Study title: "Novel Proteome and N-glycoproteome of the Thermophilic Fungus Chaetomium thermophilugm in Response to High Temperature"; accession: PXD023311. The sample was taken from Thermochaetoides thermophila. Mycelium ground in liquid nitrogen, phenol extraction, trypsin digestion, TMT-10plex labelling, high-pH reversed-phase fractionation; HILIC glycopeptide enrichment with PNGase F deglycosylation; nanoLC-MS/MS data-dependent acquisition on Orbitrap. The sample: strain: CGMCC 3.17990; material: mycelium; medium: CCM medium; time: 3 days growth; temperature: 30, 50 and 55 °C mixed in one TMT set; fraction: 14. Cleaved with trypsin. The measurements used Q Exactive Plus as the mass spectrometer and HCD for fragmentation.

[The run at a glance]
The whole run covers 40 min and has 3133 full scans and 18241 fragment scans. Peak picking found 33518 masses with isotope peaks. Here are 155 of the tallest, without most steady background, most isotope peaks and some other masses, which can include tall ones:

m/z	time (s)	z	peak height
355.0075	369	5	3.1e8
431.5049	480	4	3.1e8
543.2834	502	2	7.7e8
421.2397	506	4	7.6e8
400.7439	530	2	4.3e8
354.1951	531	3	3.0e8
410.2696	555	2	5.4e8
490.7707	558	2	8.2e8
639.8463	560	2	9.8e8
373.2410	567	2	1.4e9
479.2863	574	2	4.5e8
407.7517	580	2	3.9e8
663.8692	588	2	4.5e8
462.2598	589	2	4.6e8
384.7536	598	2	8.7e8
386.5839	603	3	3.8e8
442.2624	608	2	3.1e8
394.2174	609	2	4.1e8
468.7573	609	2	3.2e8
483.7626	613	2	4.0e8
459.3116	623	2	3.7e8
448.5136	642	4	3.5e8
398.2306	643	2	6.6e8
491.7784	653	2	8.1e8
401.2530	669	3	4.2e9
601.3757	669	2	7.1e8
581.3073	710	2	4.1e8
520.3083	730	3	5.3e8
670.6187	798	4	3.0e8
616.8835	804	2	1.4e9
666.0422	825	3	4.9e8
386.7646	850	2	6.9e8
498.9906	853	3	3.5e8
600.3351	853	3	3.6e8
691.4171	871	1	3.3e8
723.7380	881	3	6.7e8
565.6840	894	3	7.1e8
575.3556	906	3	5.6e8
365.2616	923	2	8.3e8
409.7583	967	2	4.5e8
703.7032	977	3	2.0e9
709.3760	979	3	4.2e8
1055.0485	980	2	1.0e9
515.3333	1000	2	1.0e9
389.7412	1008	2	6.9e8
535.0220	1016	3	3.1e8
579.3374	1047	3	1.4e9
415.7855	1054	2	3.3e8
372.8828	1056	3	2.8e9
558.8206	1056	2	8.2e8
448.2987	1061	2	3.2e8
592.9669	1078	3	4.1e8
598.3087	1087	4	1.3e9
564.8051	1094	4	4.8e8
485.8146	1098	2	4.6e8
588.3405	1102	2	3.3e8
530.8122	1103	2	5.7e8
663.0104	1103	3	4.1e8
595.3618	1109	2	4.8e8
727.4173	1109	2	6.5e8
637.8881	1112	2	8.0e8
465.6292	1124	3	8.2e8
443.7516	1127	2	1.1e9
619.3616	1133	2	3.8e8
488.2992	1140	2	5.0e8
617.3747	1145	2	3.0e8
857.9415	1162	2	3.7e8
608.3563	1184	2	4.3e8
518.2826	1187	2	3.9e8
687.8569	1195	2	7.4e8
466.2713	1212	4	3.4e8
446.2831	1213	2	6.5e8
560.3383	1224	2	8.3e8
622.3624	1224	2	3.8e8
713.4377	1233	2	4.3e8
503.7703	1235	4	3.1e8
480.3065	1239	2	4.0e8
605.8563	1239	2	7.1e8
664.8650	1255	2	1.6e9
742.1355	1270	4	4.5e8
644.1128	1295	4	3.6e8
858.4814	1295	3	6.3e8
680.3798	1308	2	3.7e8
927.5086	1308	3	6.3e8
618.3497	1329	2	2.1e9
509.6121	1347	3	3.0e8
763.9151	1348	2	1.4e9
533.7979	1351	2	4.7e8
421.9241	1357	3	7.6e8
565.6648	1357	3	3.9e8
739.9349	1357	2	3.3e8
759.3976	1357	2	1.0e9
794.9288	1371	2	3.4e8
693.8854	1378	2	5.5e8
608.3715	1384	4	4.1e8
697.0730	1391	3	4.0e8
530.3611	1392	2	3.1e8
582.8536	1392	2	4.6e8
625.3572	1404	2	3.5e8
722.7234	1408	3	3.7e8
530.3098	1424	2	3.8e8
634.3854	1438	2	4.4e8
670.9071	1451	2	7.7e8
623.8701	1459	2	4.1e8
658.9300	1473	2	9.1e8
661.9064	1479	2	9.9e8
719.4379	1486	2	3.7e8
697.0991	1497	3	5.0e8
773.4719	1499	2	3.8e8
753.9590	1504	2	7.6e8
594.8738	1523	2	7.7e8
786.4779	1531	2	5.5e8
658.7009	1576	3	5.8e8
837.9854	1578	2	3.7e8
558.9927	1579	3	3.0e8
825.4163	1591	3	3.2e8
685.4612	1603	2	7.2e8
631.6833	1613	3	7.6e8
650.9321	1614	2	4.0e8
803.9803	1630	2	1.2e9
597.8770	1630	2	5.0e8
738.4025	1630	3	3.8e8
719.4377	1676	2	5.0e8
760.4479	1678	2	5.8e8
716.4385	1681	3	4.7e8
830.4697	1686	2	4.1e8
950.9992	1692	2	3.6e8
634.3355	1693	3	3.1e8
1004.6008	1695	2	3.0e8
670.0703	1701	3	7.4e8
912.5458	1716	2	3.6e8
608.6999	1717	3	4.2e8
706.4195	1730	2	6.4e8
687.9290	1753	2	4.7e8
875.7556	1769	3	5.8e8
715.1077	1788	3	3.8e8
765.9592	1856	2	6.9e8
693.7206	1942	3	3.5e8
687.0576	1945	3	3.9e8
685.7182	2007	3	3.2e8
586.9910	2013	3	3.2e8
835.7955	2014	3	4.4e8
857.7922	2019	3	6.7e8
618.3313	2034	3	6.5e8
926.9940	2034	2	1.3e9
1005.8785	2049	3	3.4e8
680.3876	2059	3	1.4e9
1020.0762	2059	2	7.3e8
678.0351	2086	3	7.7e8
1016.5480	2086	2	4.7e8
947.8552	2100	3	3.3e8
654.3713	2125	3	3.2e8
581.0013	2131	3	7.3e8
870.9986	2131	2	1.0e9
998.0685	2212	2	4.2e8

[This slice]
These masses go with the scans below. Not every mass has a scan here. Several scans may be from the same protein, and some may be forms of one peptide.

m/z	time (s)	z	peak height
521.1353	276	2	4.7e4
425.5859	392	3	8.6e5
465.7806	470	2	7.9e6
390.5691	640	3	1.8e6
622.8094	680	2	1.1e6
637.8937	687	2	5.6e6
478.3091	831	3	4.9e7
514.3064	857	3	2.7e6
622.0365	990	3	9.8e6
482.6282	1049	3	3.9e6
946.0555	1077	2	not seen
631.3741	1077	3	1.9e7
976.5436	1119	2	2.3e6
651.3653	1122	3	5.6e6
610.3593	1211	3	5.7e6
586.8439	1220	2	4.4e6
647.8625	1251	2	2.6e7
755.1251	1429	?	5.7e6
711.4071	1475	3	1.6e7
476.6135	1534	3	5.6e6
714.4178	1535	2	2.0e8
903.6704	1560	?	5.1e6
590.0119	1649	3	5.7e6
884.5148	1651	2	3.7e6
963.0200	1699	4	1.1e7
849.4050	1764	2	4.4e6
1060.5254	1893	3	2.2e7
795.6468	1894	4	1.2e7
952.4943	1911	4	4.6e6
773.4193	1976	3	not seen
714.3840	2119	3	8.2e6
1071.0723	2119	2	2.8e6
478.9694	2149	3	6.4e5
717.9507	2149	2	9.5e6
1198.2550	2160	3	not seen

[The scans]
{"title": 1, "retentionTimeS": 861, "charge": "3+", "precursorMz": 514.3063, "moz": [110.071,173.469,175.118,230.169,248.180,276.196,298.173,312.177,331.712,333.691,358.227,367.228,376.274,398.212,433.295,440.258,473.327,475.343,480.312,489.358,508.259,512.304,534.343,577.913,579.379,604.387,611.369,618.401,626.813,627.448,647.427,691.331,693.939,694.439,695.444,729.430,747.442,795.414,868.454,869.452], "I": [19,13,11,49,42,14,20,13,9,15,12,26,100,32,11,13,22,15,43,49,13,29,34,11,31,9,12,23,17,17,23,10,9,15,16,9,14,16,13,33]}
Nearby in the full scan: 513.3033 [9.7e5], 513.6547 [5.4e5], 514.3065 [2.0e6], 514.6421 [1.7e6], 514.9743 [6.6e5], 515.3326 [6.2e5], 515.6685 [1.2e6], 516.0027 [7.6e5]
Labelled peaks:
* 376.274 = y1 +K[TMT6plex]
* 489.358 = y2 +L
* 618.401 = y3 +E
* 747.442 = y4 +E
* 367.228 = b1 +[TMT6plex]-H
* 480.312 = b2 +L
* 579.379 = b3 +V
* 729.430 = y4-H2O
* 331.712 = b4-H2O²⁺
* 110.071 = immonium H
* 230.169 = cleaved tag
Match: [TMT6plex]-HLVTNEELK[TMT6plex] - 99%

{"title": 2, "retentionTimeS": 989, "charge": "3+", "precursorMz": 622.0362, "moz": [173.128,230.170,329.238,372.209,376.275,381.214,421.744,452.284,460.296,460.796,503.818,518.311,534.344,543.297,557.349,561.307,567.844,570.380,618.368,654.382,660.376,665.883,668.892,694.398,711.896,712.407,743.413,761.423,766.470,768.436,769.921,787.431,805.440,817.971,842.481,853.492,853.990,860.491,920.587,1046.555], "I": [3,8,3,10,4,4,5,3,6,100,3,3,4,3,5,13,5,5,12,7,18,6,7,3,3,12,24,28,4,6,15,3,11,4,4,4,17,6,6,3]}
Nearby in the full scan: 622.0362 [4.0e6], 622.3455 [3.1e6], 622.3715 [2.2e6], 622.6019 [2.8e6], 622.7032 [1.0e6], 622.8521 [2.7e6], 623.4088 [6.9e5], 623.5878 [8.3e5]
Labelled peaks:
* 376.275 = y1 +K[TMT6plex]
* 534.344 = y3 +AS
* 503.818 = y5²⁺ +K[TMT6plex]D
* 654.382 = y8²⁺ +TAE
* 711.896 = y9²⁺ +D
* 768.436 = y10²⁺ +L
* 329.238 = b1 +[TMT6plex]-V
* 557.349 = b3 +LD
* 665.883 = b8²⁺
* 230.170 = cleaved tag
Match: [TMT6plex]-VLDTAEK[TMT6plex]DASK[TMT6plex] - 90%

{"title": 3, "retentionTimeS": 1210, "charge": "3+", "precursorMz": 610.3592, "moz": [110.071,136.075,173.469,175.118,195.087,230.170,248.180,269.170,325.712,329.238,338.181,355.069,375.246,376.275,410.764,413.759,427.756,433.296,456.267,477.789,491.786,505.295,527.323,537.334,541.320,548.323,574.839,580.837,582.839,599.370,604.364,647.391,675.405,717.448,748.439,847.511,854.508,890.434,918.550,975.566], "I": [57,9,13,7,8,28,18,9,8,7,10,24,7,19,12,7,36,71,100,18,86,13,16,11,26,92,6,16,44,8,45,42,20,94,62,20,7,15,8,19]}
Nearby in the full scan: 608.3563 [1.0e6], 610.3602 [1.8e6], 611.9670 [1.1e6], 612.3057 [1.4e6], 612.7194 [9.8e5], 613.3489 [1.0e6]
Labelled peaks:
* 376.275 = y1 +K[TMT6plex]
* 433.296 = y2 +G
* 548.323 = y3 +N[Deamidated]
* 647.391 = y4 +V
* 748.439 = y5 +T
* 847.511 = y6 +V
* 918.550 = y7 +A
* 975.566 = y8 +G
* 505.295 = b2 +[TMT6plex]-QF
* 604.364 = b3 +V
* 717.448 = b4 +L
* 854.508 = b5 +H
* 427.756 = b5²⁺
* 456.267 = b6²⁺ +G
* 491.786 = b7²⁺ +A
* 541.320 = b8²⁺ +V
* 582.839 = b9-H2O²⁺
* 195.087 = internal HG
* 110.071 = immonium H
* 230.170 = cleaved tag
Match: [TMT6plex]-QFVLHGAVTVN[Deamidated]GK[TMT6plex] - 99%

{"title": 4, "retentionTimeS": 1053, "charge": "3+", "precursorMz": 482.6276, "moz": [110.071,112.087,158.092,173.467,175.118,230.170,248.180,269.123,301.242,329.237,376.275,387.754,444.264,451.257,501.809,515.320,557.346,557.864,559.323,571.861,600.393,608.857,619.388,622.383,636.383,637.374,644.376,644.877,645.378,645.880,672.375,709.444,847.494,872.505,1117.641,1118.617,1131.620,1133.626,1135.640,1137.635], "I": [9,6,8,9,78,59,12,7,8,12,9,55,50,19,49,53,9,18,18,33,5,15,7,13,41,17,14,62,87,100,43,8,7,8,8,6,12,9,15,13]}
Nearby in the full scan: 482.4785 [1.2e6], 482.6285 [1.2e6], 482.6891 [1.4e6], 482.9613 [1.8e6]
Labelled peaks:
* 175.118 = y1 +R
* 387.754 = y4²⁺ +K[TMT6plex]IE
* 501.809 = y6²⁺ +ID
* 1117.641 = y7 +D
* 559.323 = y7²⁺
* 329.237 = b1 +[TMT6plex]-V
* 444.264 = b2 +D
* 557.346 = b3 +I
* 672.375 = b4 +D
* 515.320 = b5²⁺ +K[TMT6plex]
* 571.861 = b6²⁺ +I
* 636.383 = b7²⁺ +E
* 158.092 = y1-NH3
* 872.505 = y5-NH3
* 301.242 = a1
* 644.376 = a4
* 600.393 = internal K[TMT6plex]IE
* 112.087 = immonium R-NH3
* 230.170 = cleaved tag
Match: [TMT6plex]-VDIDK[TMT6plex]IER - 99%

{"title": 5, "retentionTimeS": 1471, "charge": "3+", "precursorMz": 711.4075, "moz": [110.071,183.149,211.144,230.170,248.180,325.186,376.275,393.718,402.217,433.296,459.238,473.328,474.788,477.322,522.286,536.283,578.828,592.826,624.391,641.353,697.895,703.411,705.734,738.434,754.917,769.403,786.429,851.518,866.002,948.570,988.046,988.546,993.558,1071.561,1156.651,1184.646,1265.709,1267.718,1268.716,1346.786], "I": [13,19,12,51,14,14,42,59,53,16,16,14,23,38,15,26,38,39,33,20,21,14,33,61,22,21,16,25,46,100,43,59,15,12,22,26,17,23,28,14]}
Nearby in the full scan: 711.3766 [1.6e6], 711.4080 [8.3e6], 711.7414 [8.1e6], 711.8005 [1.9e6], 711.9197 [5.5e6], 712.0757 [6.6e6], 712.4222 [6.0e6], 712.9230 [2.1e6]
Labelled peaks:
* 376.275 = y1 +K[TMT6plex]
* 477.322 = y2 +T
* 624.391 = y3 +F
* 738.434 = y4 +N
* 851.518 = y5 +L
* 948.570 = y6 +P
* 474.788 = y6²⁺
* 1346.786 = y10
* 866.002 = y13²⁺ +LRD
* 402.217 = b2 +[TMT6plex]-GD
* 786.429 = b5 +LRD
* 393.718 = b5²⁺
* 1071.561 = b8 +PST
* 536.283 = b8²⁺
* 1184.646 = b9 +I
* 592.826 = b9²⁺
* 641.353 = b10²⁺ +P
* 697.895 = b11²⁺ +L
* 754.917 = b12²⁺ +N
* 769.403 = b5-NH3
* 1156.651 = a9
* 705.734 = precursor-NH3³⁺
* 183.149 = internal IP-CO
* 211.144 = internal IP
* 325.186 = internal PLN
* 230.170 = cleaved tag
Match: [TMT6plex]-GDLRDPSTIPLNFTK[TMT6plex] - 99%

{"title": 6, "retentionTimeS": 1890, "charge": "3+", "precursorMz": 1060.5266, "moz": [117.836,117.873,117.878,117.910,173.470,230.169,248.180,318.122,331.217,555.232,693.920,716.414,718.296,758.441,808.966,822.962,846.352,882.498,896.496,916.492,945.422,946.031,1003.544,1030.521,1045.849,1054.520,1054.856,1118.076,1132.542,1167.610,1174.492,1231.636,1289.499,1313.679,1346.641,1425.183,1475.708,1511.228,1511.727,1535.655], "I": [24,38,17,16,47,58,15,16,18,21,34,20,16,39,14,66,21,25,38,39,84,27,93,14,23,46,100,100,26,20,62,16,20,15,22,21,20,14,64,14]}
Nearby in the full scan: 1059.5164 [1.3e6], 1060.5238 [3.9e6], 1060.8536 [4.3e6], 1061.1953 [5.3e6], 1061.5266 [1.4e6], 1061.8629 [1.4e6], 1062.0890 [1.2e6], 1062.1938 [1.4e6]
Labelled peaks:
* 555.232 = y4
* 718.296 = y5 +Y
* 846.352 = y6 +Q
* 945.422 = y7 +V
* 1174.492 = y9 +ND
* 1535.655 = y12 +FVD
* 1132.542 = y16²⁺
* 1425.183 = y23²⁺
* 331.217 = b1 +[TMT6plex]-T
* 716.414 = b6
* 916.492 = b8 +AE
* 693.920 = b10²⁺ +LK[TMT6plex]
* 758.441 = b11²⁺ +E
* 822.962 = b12²⁺ +E
* 896.496 = b13²⁺ +F
* 946.031 = b14²⁺ +V
* 1003.544 = b15²⁺ +D
* 1118.076 = b17²⁺ +ND
* 1167.610 = b18²⁺ +V
* 1231.636 = b19²⁺ +Q
* 318.122 = y2-NH3
* 1054.520 = precursor-H2O³⁺
* 1054.856 = precursor-NH3³⁺
* 230.169 = cleaved tag
Match: [TMT6plex]-TGTGGLAELK[TMT6plex]EEFVDNDVQYGYC[Carbamidomethyl]R - 99%

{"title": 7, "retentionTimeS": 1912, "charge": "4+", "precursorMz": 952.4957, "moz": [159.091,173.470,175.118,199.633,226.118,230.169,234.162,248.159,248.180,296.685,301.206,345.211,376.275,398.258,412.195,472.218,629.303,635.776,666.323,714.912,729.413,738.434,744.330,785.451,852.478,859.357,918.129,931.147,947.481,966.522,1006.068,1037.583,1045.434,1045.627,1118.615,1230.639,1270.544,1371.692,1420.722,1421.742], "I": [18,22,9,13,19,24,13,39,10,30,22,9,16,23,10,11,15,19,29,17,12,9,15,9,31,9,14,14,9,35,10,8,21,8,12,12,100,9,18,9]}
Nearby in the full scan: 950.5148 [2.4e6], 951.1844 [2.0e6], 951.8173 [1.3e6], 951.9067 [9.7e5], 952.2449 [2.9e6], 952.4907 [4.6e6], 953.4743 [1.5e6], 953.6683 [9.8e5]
Labelled peaks: nothing assigned
Match: unidentified

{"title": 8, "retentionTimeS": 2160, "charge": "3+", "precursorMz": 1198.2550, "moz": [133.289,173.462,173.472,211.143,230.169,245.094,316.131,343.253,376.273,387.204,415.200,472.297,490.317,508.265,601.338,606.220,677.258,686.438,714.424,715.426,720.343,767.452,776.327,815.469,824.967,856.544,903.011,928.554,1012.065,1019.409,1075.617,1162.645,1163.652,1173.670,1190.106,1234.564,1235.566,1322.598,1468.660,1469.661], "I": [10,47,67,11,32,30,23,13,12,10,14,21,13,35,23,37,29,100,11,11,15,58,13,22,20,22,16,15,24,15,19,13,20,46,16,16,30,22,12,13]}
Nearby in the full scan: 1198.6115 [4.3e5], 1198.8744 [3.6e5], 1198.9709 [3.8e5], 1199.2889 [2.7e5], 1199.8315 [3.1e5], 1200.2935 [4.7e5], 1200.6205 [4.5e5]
Labelled peaks: nothing assigned
Match: unidentified

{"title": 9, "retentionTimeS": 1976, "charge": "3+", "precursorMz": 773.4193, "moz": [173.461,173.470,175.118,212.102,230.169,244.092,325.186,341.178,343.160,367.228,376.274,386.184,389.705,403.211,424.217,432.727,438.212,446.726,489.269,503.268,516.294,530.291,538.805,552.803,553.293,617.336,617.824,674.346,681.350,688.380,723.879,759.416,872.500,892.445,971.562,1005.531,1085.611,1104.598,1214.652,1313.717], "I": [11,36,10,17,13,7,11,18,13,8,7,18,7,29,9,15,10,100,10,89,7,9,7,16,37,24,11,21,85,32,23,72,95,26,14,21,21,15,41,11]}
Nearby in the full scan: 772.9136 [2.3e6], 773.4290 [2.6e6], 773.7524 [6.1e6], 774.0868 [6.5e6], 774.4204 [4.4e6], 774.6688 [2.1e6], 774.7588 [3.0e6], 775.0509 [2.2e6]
Labelled peaks:
* 175.118 = y1 +R
* 403.211 = y3 +PM
* 516.294 = y4 +I
* 688.380 = y6 +AT
* 759.416 = y7 +A
* 872.500 = y8 +L
* 971.562 = y9 +V
* 1085.611 = y10 +N
* 1214.652 = y11 +E
* 1313.717 = y12 +V
* 367.228 = b1 +[TMT6plex]-H
* 553.293 = b3 +AD
* 681.350 = b4 +Q
* 341.178 = b4²⁺
* 389.705 = b5²⁺ +P
* 892.445 = b6 +N
* 446.726 = b6²⁺
* 1005.531 = b7 +L
* 503.268 = b7²⁺
* 1104.598 = b8 +V
* 552.803 = b8²⁺
* 674.346 = b10²⁺ +EN
* 723.879 = b11²⁺ +V
* 386.184 = y3-NH3
* 438.212 = b6-NH3²⁺
* 212.102 = internal PN
* 244.092 = internal DQ
* 325.186 = internal PNL
* 343.160 = internal VEN
* 230.169 = cleaved tag
Match: [TMT6plex]-HADQPNLVENVLAATIPMR - 99%

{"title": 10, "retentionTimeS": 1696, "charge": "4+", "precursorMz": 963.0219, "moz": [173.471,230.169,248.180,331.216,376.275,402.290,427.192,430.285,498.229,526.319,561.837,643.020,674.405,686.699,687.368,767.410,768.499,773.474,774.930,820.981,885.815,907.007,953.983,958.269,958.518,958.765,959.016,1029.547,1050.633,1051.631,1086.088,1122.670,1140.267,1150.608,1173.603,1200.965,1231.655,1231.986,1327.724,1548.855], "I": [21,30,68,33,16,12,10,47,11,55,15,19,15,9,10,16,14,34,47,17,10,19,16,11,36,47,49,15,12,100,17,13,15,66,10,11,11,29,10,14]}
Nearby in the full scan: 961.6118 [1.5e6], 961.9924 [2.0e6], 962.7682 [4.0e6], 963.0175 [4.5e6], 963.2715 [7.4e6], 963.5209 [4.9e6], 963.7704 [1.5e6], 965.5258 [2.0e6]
Labelled peaks: nothing assigned
Match: none found

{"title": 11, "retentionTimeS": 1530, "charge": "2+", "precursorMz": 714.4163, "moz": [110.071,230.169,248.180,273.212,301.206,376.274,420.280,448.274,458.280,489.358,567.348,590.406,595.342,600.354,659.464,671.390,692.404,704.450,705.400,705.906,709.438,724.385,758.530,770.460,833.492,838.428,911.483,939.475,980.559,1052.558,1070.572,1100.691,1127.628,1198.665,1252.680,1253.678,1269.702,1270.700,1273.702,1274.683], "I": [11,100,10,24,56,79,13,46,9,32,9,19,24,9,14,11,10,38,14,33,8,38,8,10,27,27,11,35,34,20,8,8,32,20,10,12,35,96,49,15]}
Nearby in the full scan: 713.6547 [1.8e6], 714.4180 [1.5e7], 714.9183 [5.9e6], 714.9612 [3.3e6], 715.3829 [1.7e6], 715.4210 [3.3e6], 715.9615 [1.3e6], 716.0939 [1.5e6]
Labelled peaks:
* 376.274 = y1 +K[TMT6plex]
* 489.358 = y2 +I
* 590.406 = y3 +T
* 704.450 = y4 +N
* 833.492 = y5 +E
* 980.559 = y6 +F
* 1127.628 = y7 +F
* 301.206 = b1 +[TMT6plex]-A
* 448.274 = b2 +F
* 595.342 = b3 +F
* 724.385 = b4 +E
* 838.428 = b5 +N
* 939.475 = b6 +T
* 1052.558 = b7 +I
* 273.212 = a1
* 420.280 = a2
* 567.348 = a3
* 911.483 = a6
* 705.906 = precursor-NH3²⁺
* 230.169 = cleaved tag
Match: [TMT6plex]-AFFENTIK[TMT6plex] - 99%

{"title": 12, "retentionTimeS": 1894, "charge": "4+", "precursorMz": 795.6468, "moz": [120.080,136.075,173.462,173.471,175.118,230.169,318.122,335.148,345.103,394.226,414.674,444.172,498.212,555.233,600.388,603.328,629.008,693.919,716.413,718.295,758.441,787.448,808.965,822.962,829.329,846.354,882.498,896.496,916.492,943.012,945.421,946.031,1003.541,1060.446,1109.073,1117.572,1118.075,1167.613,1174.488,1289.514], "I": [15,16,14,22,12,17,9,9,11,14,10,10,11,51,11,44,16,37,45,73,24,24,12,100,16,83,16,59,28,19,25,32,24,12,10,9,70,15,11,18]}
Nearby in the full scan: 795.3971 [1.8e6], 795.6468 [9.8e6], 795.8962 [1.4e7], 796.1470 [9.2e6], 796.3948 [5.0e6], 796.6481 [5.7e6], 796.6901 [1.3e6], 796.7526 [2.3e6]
The same neutral mass as scan 6, in a different charge state and at about the same time. Recurring here: scan 6's b15²⁺, b17²⁺, b18²⁺, y4, y5, y6, y7 and y9.
Labelled peaks:
* 175.118 = y1 +R
* 335.148 = y2 +C[Carbamidomethyl]
* 498.212 = y3 +Y
* 555.233 = y4 +G
* 718.295 = y5 +Y
* 846.354 = y6 +Q
* 945.421 = y7 +V
* 1060.446 = y8 +D
* 1174.488 = y9 +N
* 1289.514 = y10 +D
* 603.328 = b5
* 716.413 = b6 +L
* 787.448 = b7 +A
* 916.492 = b8 +E
* 693.919 = b10²⁺ +LK[TMT6plex]
* 758.441 = b11²⁺ +E
* 822.962 = b12²⁺ +E
* 896.496 = b13²⁺ +F
* 946.031 = b14²⁺ +V
* 1003.541 = b15²⁺ +D
* 1118.075 = b17²⁺ +ND
* 1167.613 = b18²⁺ +V
* 318.122 = y2-NH3
* 829.329 = y6-NH3
* 1109.073 = b17-H2O²⁺
* 345.103 = internal DND
* 444.172 = internal VDND
* 600.388 = internal ELK[TMT6plex]
* 120.080 = immonium F
* 136.075 = immonium Y
* 230.169 = cleaved tag
Match: [TMT6plex]-TGTGGLAELK[TMT6plex]EEFVDNDVQYGYC[Carbamidomethyl]R - 99%

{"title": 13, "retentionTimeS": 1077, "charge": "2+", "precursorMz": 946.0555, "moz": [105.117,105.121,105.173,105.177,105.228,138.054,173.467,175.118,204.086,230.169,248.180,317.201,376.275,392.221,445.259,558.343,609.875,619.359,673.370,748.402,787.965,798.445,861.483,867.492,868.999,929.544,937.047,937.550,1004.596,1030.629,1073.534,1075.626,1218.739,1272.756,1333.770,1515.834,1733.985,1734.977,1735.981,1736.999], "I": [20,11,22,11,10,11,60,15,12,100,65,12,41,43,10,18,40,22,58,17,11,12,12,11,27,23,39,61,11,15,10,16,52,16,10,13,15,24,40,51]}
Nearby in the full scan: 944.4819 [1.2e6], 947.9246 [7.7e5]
Labelled peaks:
* 376.275 = y1 +K[TMT6plex]
* 619.359 = y3 +NE
* 748.402 = y4 +E
* 861.483 = y5 +L
* 1218.739 = y6 +K[TMT6plex]
* 609.875 = y6²⁺
* 1333.770 = y7 +D
* 787.965 = y9²⁺ +QL
* 317.201 = b1 +[TMT6plex]-S
* 445.259 = b2 +Q
* 558.343 = b3 +L
* 673.370 = b4 +D
* 1030.629 = b5 +K[TMT6plex]
* 1272.756 = b7 +LE
* 1515.834 = b9 +NE
* 937.047 = precursor-H2O²⁺
* 937.550 = precursor-NH3²⁺
* 230.169 = cleaved tag
Match: [TMT6plex]-SQLDK[TMT6plex]LENEK[TMT6plex] - 99%

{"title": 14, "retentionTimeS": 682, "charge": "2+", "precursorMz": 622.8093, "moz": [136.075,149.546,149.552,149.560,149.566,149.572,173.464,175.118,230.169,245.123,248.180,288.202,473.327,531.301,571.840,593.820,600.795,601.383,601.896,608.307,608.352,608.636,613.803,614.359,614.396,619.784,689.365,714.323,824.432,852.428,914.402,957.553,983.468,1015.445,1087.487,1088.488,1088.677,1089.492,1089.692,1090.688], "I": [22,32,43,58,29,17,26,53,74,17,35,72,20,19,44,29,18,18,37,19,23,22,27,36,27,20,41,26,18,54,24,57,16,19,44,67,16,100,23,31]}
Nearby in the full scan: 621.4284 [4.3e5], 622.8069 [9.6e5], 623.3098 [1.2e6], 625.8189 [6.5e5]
Labelled peaks:
* 175.118 = y1 +R
* 714.323 = y6
* 914.402 = y8 +AE
* 531.301 = b3 +[TMT6plex]-TAE
* 689.365 = b5 +TG
* 852.428 = b6 +Y
* 983.468 = b7 +M
* 245.123 = y2-NH3
* 824.432 = a6
* 613.803 = precursor-H2O²⁺
* 136.075 = immonium Y
* 230.169 = cleaved tag
Match: [TMT6plex]-TAETGYMSR - 99%

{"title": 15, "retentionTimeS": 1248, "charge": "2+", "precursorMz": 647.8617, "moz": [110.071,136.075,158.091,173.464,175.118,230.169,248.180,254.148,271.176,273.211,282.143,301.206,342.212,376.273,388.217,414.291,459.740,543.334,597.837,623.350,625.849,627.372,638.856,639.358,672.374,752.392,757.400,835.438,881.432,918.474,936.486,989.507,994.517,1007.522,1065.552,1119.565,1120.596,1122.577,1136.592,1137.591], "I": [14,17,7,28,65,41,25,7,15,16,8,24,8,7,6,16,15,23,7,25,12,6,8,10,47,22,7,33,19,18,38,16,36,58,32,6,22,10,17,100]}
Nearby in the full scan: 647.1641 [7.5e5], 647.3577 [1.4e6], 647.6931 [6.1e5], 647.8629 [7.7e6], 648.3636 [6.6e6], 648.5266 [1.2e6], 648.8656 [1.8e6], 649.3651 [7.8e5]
Labelled peaks:
* 175.118 = y1 +R
* 623.350 = y5
* 752.392 = y6 +E
* 881.432 = y7 +E
* 994.517 = y8 +L
* 301.206 = b1 +[TMT6plex]-A
* 414.291 = b2 +L
* 543.334 = b3 +E
* 672.374 = b4 +E
* 835.438 = b5 +Y
* 936.486 = b6 +T
* 1007.522 = b7 +A
* 1120.596 = b8 +I
* 158.091 = y1-NH3
* 271.176 = y2-NH3
* 342.212 = y3-NH3
* 918.474 = b6-H2O
* 989.507 = b7-H2O
* 273.211 = a1
* 638.856 = precursor-H2O²⁺
* 136.075 = immonium Y
* 230.169 = cleaved tag
* 639.358 = precursor-H2O²⁺ M+1
Match: [TMT6plex]-ALEEYTAIR - 99%

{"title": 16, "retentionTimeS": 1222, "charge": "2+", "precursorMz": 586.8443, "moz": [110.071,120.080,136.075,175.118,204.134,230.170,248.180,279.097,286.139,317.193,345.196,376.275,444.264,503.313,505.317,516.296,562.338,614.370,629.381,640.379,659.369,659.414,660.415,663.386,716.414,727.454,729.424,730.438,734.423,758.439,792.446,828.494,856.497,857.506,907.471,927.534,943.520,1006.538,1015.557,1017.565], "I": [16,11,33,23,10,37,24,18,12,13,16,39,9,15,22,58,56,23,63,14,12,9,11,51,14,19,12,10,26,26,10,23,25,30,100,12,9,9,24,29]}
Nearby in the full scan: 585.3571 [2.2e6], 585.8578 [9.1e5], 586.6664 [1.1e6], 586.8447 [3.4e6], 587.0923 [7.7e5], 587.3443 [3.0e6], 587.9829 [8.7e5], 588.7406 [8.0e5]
Labelled peaks:
* 175.118 = y1 +R
* 317.193 = y3 +AA
* 729.424 = y7
* 828.494 = y8 +V
* 345.196 = b1 +[TMT6plex]-D
* 444.264 = b2 +V
* 614.370 = b4 +LG
* 727.454 = b5 +I
* 856.497 = b6 +E
* 927.534 = b7 +A
* 230.170 = cleaved tag
Match: [TMT6plex]-DVLGIEAAR - 99%

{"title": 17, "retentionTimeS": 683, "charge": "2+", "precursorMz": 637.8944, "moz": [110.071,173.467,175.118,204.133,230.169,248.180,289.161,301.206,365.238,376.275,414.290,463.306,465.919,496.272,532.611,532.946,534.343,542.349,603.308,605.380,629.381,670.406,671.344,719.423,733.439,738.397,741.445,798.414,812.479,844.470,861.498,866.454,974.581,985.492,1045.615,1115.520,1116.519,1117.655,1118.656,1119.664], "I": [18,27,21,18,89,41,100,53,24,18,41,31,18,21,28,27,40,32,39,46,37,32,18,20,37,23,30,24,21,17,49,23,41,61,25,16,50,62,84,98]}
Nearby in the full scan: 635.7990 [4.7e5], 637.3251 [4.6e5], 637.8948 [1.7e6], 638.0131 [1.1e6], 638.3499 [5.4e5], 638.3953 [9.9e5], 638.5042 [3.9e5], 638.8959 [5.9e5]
Labelled peaks:
* 376.275 = y1 +K[TMT6plex]
* 463.306 = y2 +S
* 534.343 = y3 +A
* 605.380 = y4 +A
* 733.439 = y5 +Q
* 861.498 = y6 +Q
* 974.581 = y7 +I
* 301.206 = b1 +[TMT6plex]-A
* 414.290 = b2 +I
* 542.349 = b3 +Q
* 670.406 = b4 +Q
* 741.445 = b5 +A
* 812.479 = b6 +A
* 844.470 = y6-NH3
* 629.381 = precursor-NH3²⁺
* 230.169 = cleaved tag
Match: [TMT6plex]-AIQQAASK[TMT6plex] - 99%

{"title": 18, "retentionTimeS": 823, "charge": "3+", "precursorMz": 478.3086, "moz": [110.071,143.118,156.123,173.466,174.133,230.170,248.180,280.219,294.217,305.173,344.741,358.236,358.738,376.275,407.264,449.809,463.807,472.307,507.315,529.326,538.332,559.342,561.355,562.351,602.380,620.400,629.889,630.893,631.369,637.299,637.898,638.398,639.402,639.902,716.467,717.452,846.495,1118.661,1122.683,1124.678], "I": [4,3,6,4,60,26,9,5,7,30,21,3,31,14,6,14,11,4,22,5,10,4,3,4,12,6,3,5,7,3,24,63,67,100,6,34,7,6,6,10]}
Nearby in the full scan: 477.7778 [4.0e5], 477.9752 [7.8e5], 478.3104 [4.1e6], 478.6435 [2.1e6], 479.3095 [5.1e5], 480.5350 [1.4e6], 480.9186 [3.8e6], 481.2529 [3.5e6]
Labelled peaks:
* 376.275 = y1 +K[TMT6plex]
* 294.217 = b1²⁺ +[TMT6plex]-K[TMT6plex]
* 344.741 = b2²⁺ +T
* 529.326 = b6²⁺
* 559.342 = y3-H2O
* 472.307 = precursor-H2O³⁺
* 230.170 = cleaved tag
Match: [TMT6plex]-K[TMT6plex]TAPNSK[TMT6plex] - 25%

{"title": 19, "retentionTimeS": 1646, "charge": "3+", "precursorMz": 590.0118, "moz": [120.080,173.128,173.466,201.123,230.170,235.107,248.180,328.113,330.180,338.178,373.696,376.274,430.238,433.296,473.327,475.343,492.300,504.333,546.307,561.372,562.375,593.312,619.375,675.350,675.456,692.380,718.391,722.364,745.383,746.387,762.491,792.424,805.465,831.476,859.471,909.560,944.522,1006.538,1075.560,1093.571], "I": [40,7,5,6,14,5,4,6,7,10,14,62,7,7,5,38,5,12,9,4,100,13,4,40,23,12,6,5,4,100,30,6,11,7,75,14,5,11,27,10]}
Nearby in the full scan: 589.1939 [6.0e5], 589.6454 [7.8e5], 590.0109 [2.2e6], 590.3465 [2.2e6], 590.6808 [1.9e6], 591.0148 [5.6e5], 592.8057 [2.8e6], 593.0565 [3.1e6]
Labelled peaks:
* 376.274 = y1 +K[TMT6plex]
* 475.343 = y2 +V
* 562.375 = y3 +S
* 675.456 = y4 +I
* 762.491 = y5 +S
* 909.560 = y6 +F
* 546.307 = b3 +[TMT6plex]-TTN
* 675.350 = b4 +E
* 746.387 = b5 +A
* 859.471 = b6 +L
* 1006.538 = b7 +F
* 1093.571 = b8 +S
* 1075.560 = b8-H2O
* 718.391 = a5
* 831.476 = a6
* 173.128 = internal SI-CO
* 201.123 = internal SI
* 235.107 = internal FS
* 120.080 = immonium F
* 230.170 = cleaved tag
Match: [TMT6plex]-TTNEALFSISVK[TMT6plex] - 99%

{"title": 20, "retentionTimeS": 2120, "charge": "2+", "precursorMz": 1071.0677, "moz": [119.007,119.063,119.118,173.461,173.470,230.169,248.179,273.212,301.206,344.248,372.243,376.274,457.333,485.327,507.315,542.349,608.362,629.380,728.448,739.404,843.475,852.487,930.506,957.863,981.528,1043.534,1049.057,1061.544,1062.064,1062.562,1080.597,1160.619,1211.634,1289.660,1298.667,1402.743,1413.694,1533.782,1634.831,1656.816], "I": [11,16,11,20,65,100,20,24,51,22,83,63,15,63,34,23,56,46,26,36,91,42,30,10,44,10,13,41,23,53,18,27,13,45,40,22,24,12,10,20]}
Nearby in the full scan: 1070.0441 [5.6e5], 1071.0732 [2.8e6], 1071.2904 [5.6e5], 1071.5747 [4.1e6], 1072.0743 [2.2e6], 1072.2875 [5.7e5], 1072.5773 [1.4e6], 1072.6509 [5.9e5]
Labelled peaks:
* 376.274 = y1 +K[TMT6plex]
* 507.315 = y2 +M
* 608.362 = y3 +T
* 739.404 = y4 +M
* 852.487 = y5 +L
* 981.528 = y6 +E
* 1080.597 = y7 +V
* 1211.634 = y8 +M
* 1298.667 = y9 +S
* 1413.694 = y10 +D
* 1656.816 = y13 +GSV
* 301.206 = b1 +[TMT6plex]-A
* 372.243 = b2 +A
* 485.327 = b3 +L
* 542.349 = b4 +G
* 629.380 = b5 +S
* 728.448 = b6 +V
* 843.475 = b7 +D
* 930.506 = b8 +S
* 1061.544 = b9 +M
* 1160.619 = b10 +V
* 1289.660 = b11 +E
* 1402.743 = b12 +L
* 1533.782 = b13 +M
* 1634.831 = b14 +T
* 1043.534 = b9-H2O
* 273.212 = a1
* 344.248 = a2
* 457.333 = a3
* 1062.064 = precursor-H2O²⁺
* 1062.562 = precursor-NH3²⁺
* 230.169 = cleaved tag
Match: [TMT6plex]-AALGSVDSMVELMTMK[TMT6plex] - 99%

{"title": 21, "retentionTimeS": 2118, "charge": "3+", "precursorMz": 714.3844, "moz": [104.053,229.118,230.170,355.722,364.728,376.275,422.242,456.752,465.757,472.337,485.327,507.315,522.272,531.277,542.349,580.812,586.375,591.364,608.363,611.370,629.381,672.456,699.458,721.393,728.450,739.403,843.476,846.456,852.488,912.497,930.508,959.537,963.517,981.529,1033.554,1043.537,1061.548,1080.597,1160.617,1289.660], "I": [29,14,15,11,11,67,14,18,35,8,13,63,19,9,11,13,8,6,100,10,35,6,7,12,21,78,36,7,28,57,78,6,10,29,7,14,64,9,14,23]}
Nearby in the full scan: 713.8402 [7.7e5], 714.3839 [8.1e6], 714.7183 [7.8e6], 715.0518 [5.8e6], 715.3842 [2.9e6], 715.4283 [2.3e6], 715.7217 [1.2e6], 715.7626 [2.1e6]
Same neutral mass as scan 20, in a different charge state and at about the same time. Shared peaks include scan 20's b11, y1, y2, y3, y4, y5, y6 and y7.
Labelled peaks:
* 376.275 = y1 +K[TMT6plex]
* 507.315 = y2 +M
* 608.363 = y3 +T
* 739.403 = y4 +M
* 852.488 = y5 +L
* 981.529 = y6 +E
* 1080.597 = y7 +V
* 485.327 = b3 +[TMT6plex]-AAL
* 542.349 = b4 +G
* 629.381 = b5 +S
* 728.450 = b6 +V
* 843.476 = b7 +D
* 930.508 = b8 +S
* 1061.548 = b9 +M
* 1160.617 = b10 +V
* 1289.660 = b11 +E
* 721.393 = y4-H2O
* 963.517 = y6-H2O
* 611.370 = b5-H2O
* 912.497 = b8-H2O
* 1043.537 = b9-H2O
* 1033.554 = a9
* 229.118 = internal VE
* 104.053 = immonium M
* 230.170 = cleaved tag
Match: [TMT6plex]-AALGSVDSMVELMTMK[TMT6plex] - 99%

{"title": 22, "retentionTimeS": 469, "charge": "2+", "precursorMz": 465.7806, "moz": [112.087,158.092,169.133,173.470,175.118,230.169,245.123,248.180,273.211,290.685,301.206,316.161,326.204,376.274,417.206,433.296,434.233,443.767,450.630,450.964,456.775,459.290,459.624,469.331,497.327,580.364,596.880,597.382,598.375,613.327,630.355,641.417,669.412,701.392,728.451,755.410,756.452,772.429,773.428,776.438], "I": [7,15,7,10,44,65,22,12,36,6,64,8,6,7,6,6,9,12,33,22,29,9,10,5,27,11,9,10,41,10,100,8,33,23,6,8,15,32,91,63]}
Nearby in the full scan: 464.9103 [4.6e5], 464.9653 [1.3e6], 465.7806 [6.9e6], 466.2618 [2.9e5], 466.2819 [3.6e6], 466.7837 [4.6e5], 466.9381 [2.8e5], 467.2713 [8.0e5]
Labelled peaks:
* 175.118 = y1 +R
* 434.233 = y4 +TAS
* 630.355 = y6 +PV
* 301.206 = b1 +[TMT6plex]-A
* 497.327 = b3 +PV
* 598.375 = b4 +T
* 669.412 = b5 +A
* 158.092 = y1-NH3
* 245.123 = y2-NH3
* 316.161 = y3-NH3
* 417.206 = y4-NH3
* 613.327 = y6-NH3
* 580.364 = b4-H2O
* 273.211 = a1
* 469.331 = a3
* 641.417 = a5
* 456.775 = precursor-H2O²⁺
* 112.087 = immonium R-NH3
* 230.169 = cleaved tag
Match: [TMT6plex]-APVTASR - 99%

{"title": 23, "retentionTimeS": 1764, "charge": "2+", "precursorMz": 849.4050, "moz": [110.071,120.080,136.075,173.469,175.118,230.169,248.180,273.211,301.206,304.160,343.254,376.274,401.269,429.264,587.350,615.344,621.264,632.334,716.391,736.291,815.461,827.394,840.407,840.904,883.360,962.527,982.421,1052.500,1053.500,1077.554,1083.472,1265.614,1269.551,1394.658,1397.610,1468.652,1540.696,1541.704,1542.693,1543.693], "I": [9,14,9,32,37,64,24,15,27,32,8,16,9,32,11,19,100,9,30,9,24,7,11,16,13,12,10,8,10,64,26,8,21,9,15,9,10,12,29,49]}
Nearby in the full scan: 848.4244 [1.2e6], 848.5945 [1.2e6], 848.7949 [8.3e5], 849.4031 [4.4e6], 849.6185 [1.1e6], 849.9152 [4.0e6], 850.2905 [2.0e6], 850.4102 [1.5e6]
Labelled peaks:
* 175.118 = y1 +R
* 304.160 = y2 +E
* 621.264 = y5 +MGE
* 736.291 = y6 +D
* 883.360 = y7 +F
* 982.421 = y8 +V
* 1083.472 = y9 +T
* 1269.551 = y10 +W
* 1397.610 = y11 +Q
* 301.206 = b1 +[TMT6plex]-A
* 429.264 = b2 +Q
* 615.344 = b3 +W
* 716.391 = b4 +T
* 815.461 = b5 +V
* 962.527 = b6 +F
* 1077.554 = b7 +D
* 1265.614 = b9 +MG
* 1394.658 = b10 +E
* 273.211 = a1
* 401.269 = a2
* 587.350 = a3
* 840.407 = precursor-H2O²⁺
* 120.080 = immonium F
* 230.169 = cleaved tag
* 840.904 = precursor-H2O²⁺ M+1
Match: [TMT6plex]-AQWTVFDMGEER - 90%

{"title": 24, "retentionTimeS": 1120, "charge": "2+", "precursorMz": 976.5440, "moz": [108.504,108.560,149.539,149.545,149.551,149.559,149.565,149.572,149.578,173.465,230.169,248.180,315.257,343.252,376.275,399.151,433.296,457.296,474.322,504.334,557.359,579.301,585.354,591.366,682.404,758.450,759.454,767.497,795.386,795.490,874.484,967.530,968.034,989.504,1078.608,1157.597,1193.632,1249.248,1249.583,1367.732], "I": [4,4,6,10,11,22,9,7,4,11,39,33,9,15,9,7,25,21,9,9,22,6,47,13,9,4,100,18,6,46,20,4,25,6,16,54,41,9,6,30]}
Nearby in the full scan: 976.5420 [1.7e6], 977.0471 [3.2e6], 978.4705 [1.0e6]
Labelled peaks:
* 376.275 = y1 +K[TMT6plex]
* 433.296 = y2 +G
* 504.334 = y3 +A
* 591.366 = y4 +S
* 759.454 = y6 +PA
* 874.484 = y7 +D
* 989.504 = y8 +D
* 1157.597 = y10 +PA
* 579.301 = y10²⁺
* 1367.732 = y12 +PL
* 343.252 = b1 +[TMT6plex]-L
* 457.296 = b2 +N
* 585.354 = b3 +Q
* 682.404 = b4 +P
* 795.490 = b5 +L
* 1078.608 = b8 +PAD
* 1193.632 = b9 +D
* 315.257 = a1
* 557.359 = a3
* 767.497 = a5
* 967.530 = precursor-H2O²⁺
* 968.034 = precursor-NH3²⁺
* 399.151 = internal PADD
* 230.169 = cleaved tag
Match: [TMT6plex]-LNQPLPADDPASAGK[TMT6plex] - 99%

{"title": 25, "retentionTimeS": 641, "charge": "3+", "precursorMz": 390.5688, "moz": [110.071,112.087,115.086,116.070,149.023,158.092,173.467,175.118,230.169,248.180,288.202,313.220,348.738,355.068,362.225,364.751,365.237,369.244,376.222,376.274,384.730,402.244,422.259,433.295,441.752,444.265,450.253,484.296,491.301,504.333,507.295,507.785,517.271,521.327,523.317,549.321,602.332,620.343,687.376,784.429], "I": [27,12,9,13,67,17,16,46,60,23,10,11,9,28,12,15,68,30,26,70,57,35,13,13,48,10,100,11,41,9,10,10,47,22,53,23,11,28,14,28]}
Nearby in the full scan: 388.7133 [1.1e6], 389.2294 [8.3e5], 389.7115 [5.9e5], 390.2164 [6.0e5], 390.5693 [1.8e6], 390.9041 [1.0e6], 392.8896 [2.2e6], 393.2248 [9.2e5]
Labelled peaks:
* 175.118 = y1 +R
* 288.202 = y2 +L
* 402.244 = y3 +N
* 517.271 = y4 +D
* 687.376 = y6 +GI
* 784.429 = y7 +P
* 384.730 = b5²⁺
* 441.752 = b6²⁺ +N
* 158.092 = y1-NH3
* 523.317 = b3-NH3
* 112.087 = immonium R-NH3
* 230.169 = cleaved tag
Match: [TMT6plex]-RPGIDNLR - 99%

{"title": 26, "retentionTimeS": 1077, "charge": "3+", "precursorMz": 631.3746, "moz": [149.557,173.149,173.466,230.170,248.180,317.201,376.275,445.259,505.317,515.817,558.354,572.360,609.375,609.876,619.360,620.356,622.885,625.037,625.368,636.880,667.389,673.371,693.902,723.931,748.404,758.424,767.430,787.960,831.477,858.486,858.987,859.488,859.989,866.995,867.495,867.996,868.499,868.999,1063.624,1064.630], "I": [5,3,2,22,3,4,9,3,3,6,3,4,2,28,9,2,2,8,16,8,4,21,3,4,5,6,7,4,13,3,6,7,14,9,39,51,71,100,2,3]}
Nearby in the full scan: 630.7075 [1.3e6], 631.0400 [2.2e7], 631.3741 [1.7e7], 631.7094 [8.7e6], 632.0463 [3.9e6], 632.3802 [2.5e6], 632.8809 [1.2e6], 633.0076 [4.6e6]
Labelled peaks:
* 376.275 = y1 +K[TMT6plex]
* 505.317 = y2 +E
* 619.360 = y3 +N
* 748.404 = y4 +E
* 609.876 = y6²⁺ +K[TMT6plex]L
* 667.389 = y7²⁺ +D
* 723.931 = y8²⁺ +L
* 787.960 = y9²⁺ +Q
* 317.201 = b1 +[TMT6plex]-S
* 445.259 = b2 +Q
* 673.371 = b4 +LD
* 515.817 = b5²⁺ +K[TMT6plex]
* 572.360 = b6²⁺ +L
* 636.880 = b7²⁺ +E
* 693.902 = b8²⁺ +N
* 758.424 = b9²⁺ +E
* 625.037 = precursor-H2O³⁺
* 625.368 = precursor-NH3³⁺
* 230.170 = cleaved tag
Match: [TMT6plex]-SQLDK[TMT6plex]LENEK[TMT6plex] isolated at M+1 - 99%

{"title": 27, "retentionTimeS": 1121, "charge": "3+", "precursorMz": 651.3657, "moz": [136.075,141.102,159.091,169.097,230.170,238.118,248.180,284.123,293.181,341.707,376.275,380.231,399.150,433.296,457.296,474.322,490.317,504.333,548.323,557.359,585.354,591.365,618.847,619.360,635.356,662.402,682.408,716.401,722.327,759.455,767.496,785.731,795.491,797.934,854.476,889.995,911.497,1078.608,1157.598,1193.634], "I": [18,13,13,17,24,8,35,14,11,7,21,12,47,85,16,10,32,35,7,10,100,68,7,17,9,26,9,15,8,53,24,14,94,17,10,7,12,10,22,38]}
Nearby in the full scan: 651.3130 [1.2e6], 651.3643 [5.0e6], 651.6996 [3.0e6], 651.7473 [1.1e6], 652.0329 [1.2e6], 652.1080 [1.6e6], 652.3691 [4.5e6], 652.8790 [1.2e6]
The same neutral mass as scan 24, in a different charge state and at about the same time. The peaks in common include that scan's b8, b9, y1, y2, y3, y4, y6 and y10.
Labelled peaks:
* 376.275 = y1 +K[TMT6plex]
* 433.296 = y2 +G
* 504.333 = y3 +A
* 591.365 = y4 +S
* 662.402 = y5 +A
* 759.455 = y6 +P
* 380.231 = y6²⁺
* 1157.598 = y10
* 457.296 = b2 +[TMT6plex]-LN
* 585.354 = b3 +Q
* 682.408 = b4 +P
* 795.491 = b5 +L
* 1078.608 = b8 +PAD
* 1193.634 = b9 +D
* 557.359 = a3
* 767.496 = a5
* 141.102 = internal PA-CO
* 169.097 = internal PA
* 284.123 = internal PAD
* 399.150 = internal PADD
* 230.170 = cleaved tag
Match: [TMT6plex]-LNQPLPADDPASAGK[TMT6plex] - 99%

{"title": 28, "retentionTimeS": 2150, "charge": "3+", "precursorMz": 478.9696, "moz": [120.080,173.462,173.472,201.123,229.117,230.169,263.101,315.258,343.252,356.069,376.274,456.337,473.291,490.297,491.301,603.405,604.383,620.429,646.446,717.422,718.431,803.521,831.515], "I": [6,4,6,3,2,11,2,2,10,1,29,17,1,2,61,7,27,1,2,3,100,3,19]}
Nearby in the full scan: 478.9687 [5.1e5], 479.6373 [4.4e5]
Labelled peaks:
* 376.274 = y1 +K[TMT6plex]
* 491.301 = y2 +D
* 604.383 = y3 +L
* 343.252 = b1 +[TMT6plex]-I
* 456.337 = b2 +L
* 603.405 = b3 +F
* 718.431 = b4 +D
* 831.515 = b5 +I
* 315.258 = a1
* 803.521 = a5
* 473.291 = precursor-NH3³⁺
* 201.123 = internal DI-CO
* 229.117 = internal DI
* 263.101 = internal FD
* 120.080 = immonium F
* 230.169 = cleaved tag
Match: [TMT6plex]-ILFDILDK[TMT6plex] - 99%

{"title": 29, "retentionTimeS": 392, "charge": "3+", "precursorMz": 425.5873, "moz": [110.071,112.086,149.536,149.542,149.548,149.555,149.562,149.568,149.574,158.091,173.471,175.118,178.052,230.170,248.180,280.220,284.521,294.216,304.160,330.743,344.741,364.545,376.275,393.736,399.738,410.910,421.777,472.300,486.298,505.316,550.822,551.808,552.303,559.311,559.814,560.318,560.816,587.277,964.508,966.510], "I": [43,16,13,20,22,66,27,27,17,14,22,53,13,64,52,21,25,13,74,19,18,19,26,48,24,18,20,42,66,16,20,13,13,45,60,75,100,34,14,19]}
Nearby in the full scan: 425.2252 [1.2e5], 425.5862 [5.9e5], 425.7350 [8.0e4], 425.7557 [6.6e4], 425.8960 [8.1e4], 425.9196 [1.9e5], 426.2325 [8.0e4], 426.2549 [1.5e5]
Labelled peaks:
* 175.118 = y1 +R
* 304.160 = y2 +E
* 587.277 = y5 +PGE
* 294.216 = b1²⁺ +[TMT6plex]-K[TMT6plex]
* 344.741 = b2²⁺ +T
* 421.777 = b4²⁺ +PG
* 486.298 = b5²⁺ +E
* 550.822 = b6²⁺ +E
* 158.091 = y1-NH3
* 112.086 = immonium R-NH3
* 230.170 = cleaved tag
Match: [TMT6plex]-K[TMT6plex]TPGEER - 99%

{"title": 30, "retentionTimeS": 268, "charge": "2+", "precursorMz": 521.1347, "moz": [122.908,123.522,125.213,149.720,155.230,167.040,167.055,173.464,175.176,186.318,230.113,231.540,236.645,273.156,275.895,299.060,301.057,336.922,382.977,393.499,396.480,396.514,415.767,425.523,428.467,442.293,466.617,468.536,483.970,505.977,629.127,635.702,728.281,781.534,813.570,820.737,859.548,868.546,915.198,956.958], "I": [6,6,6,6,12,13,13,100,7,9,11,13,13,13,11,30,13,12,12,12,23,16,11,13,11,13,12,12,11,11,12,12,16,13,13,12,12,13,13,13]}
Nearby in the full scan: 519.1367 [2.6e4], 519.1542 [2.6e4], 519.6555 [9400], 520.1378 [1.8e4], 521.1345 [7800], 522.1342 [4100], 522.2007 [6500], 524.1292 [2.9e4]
Labelled peaks: nothing assigned
Match: no reliable match

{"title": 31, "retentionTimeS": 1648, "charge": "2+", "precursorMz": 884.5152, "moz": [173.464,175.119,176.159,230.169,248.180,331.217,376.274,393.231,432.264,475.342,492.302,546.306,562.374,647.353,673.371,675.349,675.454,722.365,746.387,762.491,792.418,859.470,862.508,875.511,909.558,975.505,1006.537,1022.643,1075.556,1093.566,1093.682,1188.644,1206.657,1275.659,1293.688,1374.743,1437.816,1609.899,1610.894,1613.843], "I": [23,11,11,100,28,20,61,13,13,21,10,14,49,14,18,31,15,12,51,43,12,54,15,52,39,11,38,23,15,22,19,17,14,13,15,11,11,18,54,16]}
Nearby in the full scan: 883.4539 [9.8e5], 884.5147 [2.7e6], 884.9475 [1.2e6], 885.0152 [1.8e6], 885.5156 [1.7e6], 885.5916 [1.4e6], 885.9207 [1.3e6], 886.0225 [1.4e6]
Same neutral mass as scan 19, at another charge and at about the same time. Recurring here: that scan's b7, b8, y1, y2, y3, y4, y5 and y6.
Labelled peaks:
* 376.274 = y1 +K[TMT6plex]
* 475.342 = y2 +V
* 562.374 = y3 +S
* 675.454 = y4 +I
* 762.491 = y5 +S
* 909.558 = y6 +F
* 1022.643 = y7 +L
* 1093.682 = y8 +A
* 1437.816 = y11 +TNE
* 331.217 = b1 +[TMT6plex]-T
* 432.264 = b2 +T
* 546.306 = b3 +N
* 675.349 = b4 +E
* 746.387 = b5 +A
* 859.470 = b6 +L
* 1006.537 = b7 +F
* 1093.566 = b8 +S
* 1206.657 = b9 +I
* 1293.688 = b10 +S
* 1075.556 = b8-H2O
* 1188.644 = b9-H2O
* 1374.743 = b11-H2O
* 647.353 = a4
* 875.511 = precursor-H2O²⁺
* 230.169 = cleaved tag
Match: [TMT6plex]-TTNEALFSISVK[TMT6plex] - 99%

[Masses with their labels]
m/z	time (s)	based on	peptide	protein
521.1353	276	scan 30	not assigned	-
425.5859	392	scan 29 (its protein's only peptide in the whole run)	[TMT6plex]-K[TMT6plex]TPGEER	COX assembly mitochondrial protein (G0SF29) (rests on one peptide)
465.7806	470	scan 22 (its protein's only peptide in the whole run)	[TMT6plex]-APVTASR	Thymidylate kinase (G0SD19) (rests on one peptide)
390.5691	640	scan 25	[TMT6plex]-RPGIDNLR	DNA-directed RNA polymerase subunit (G0S9C1)
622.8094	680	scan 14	[TMT6plex]-TAETGYMSR	DNA-directed RNA polymerase subunit (G0S9C1)
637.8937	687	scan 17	[TMT6plex]-AIQQAASK[TMT6plex]	Small ribosomal subunit protein uS4m (G0S573)
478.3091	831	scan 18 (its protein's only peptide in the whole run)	[TMT6plex]-K[TMT6plex]TAPNSK[TMT6plex] (only a guess)	C2H2-type domain-containing protein (G0S4B7), if the peptide is right (rests on one peptide)
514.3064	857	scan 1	[TMT6plex]-HLVTNEELK[TMT6plex]	DNA-directed RNA polymerase subunit (G0S9C1)
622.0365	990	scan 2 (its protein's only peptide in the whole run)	[TMT6plex]-VLDTAEK[TMT6plex]DASK[TMT6plex]	Cytochrome oxidase c assembly-domain-containing protein (G0S990) (rests on one peptide)
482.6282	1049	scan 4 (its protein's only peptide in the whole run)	[TMT6plex]-VDIDK[TMT6plex]IER	Uncharacterized protein (G0S362) (rests on one peptide)
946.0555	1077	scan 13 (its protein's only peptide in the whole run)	[TMT6plex]-SQLDK[TMT6plex]LENEK[TMT6plex]	Clavaminate synthase-like protein (G0SBW0) (rests on one peptide)
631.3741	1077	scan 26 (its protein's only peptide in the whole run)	[TMT6plex]-SQLDK[TMT6plex]LENEK[TMT6plex] isolated at M+1	Clavaminate synthase-like protein (G0SBW0) (rests on one peptide)
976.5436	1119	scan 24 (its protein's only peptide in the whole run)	[TMT6plex]-LNQPLPADDPASAGK[TMT6plex]	Coupling of ubiquitin conjugation to ER degradation protein 1 (G0S5I3) (rests on one peptide)
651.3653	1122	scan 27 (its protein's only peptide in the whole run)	[TMT6plex]-LNQPLPADDPASAGK[TMT6plex]	Coupling of ubiquitin conjugation to ER degradation protein 1 (G0S5I3) (rests on one peptide)
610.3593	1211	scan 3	[TMT6plex]-QFVLHGAVTVN[Deamidated]GK[TMT6plex]	Small ribosomal subunit protein uS4m (G0S573)
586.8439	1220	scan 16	[TMT6plex]-DVLGIEAAR	DNA-directed RNA polymerase subunit (G0S9C1)
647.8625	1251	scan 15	[TMT6plex]-ALEEYTAIR	BNA4
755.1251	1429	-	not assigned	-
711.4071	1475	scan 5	[TMT6plex]-GDLRDPSTIPLNFTK[TMT6plex]	BNA4
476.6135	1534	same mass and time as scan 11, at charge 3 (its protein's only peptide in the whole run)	[TMT6plex]-AFFENTIK[TMT6plex]	NADP-dependent oxidoreductase domain-containing protein (G0SI00) (rests on one peptide)
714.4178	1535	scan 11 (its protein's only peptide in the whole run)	[TMT6plex]-AFFENTIK[TMT6plex]	NADP-dependent oxidoreductase domain-containing protein (G0SI00) (rests on one peptide)
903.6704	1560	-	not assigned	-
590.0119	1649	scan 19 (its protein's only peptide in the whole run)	[TMT6plex]-TTNEALFSISVK[TMT6plex]	VOC domain-containing protein (G0SAA7) (rests on one peptide)
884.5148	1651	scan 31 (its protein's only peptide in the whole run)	[TMT6plex]-TTNEALFSISVK[TMT6plex]	VOC domain-containing protein (G0SAA7) (rests on one peptide)
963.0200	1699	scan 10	not assigned	-
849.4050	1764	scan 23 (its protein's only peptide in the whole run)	[TMT6plex]-AQWTVFDMGEER	Peptidase A1 domain-containing protein (G0SGN4) (rests on one peptide)
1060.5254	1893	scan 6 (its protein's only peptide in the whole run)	[TMT6plex]-TGTGGLAELK[TMT6plex]EEFVDNDVQYGYC[Carbamidomethyl]R	Putative actin binding protein (G0S0L9) (rests on one peptide)
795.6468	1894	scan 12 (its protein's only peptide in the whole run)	[TMT6plex]-TGTGGLAELK[TMT6plex]EEFVDNDVQYGYC[Carbamidomethyl]R	Putative actin binding protein (G0S0L9) (rests on one peptide)
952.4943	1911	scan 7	not assigned	-
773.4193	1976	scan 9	[TMT6plex]-HADQPNLVENVLAATIPMR	BNA4
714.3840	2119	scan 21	[TMT6plex]-AALGSVDSMVELMTMK[TMT6plex]	BNA4
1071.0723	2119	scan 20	[TMT6plex]-AALGSVDSMVELMTMK[TMT6plex]	BNA4
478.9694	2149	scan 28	[TMT6plex]-ILFDILDK[TMT6plex]	BNA4
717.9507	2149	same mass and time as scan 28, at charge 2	[TMT6plex]-ILFDILDK[TMT6plex]	BNA4
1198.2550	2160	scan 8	not assigned	-

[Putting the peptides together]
- Scans 1, 14, 16 and 25: 4 peptides of DNA-directed RNA polymerase subunit (CTHT_0045300, G0S9C1, Chaetomium thermophilum). These scans cover residues 139-146, 879-887, 978-986 and 1387-1395 of its 1541 residues.
- Scans 3 and 17: 2 peptides of Small ribosomal subunit protein uS4m (CTHT_0032490, G0S573, Chaetomium thermophilum). These scans cover residues 150-162 and 282-289 of its 481 residues.
- Scans 5, 9, 15, 20, 21 and 28: 5 peptides of Kynurenine 3-monooxygenase (BNA4, G0S2M8, Chaetomium thermophilum). These scans cover residues 37-51, 67-85, 352-359, 381-389 and 496-511 of its 512 residues.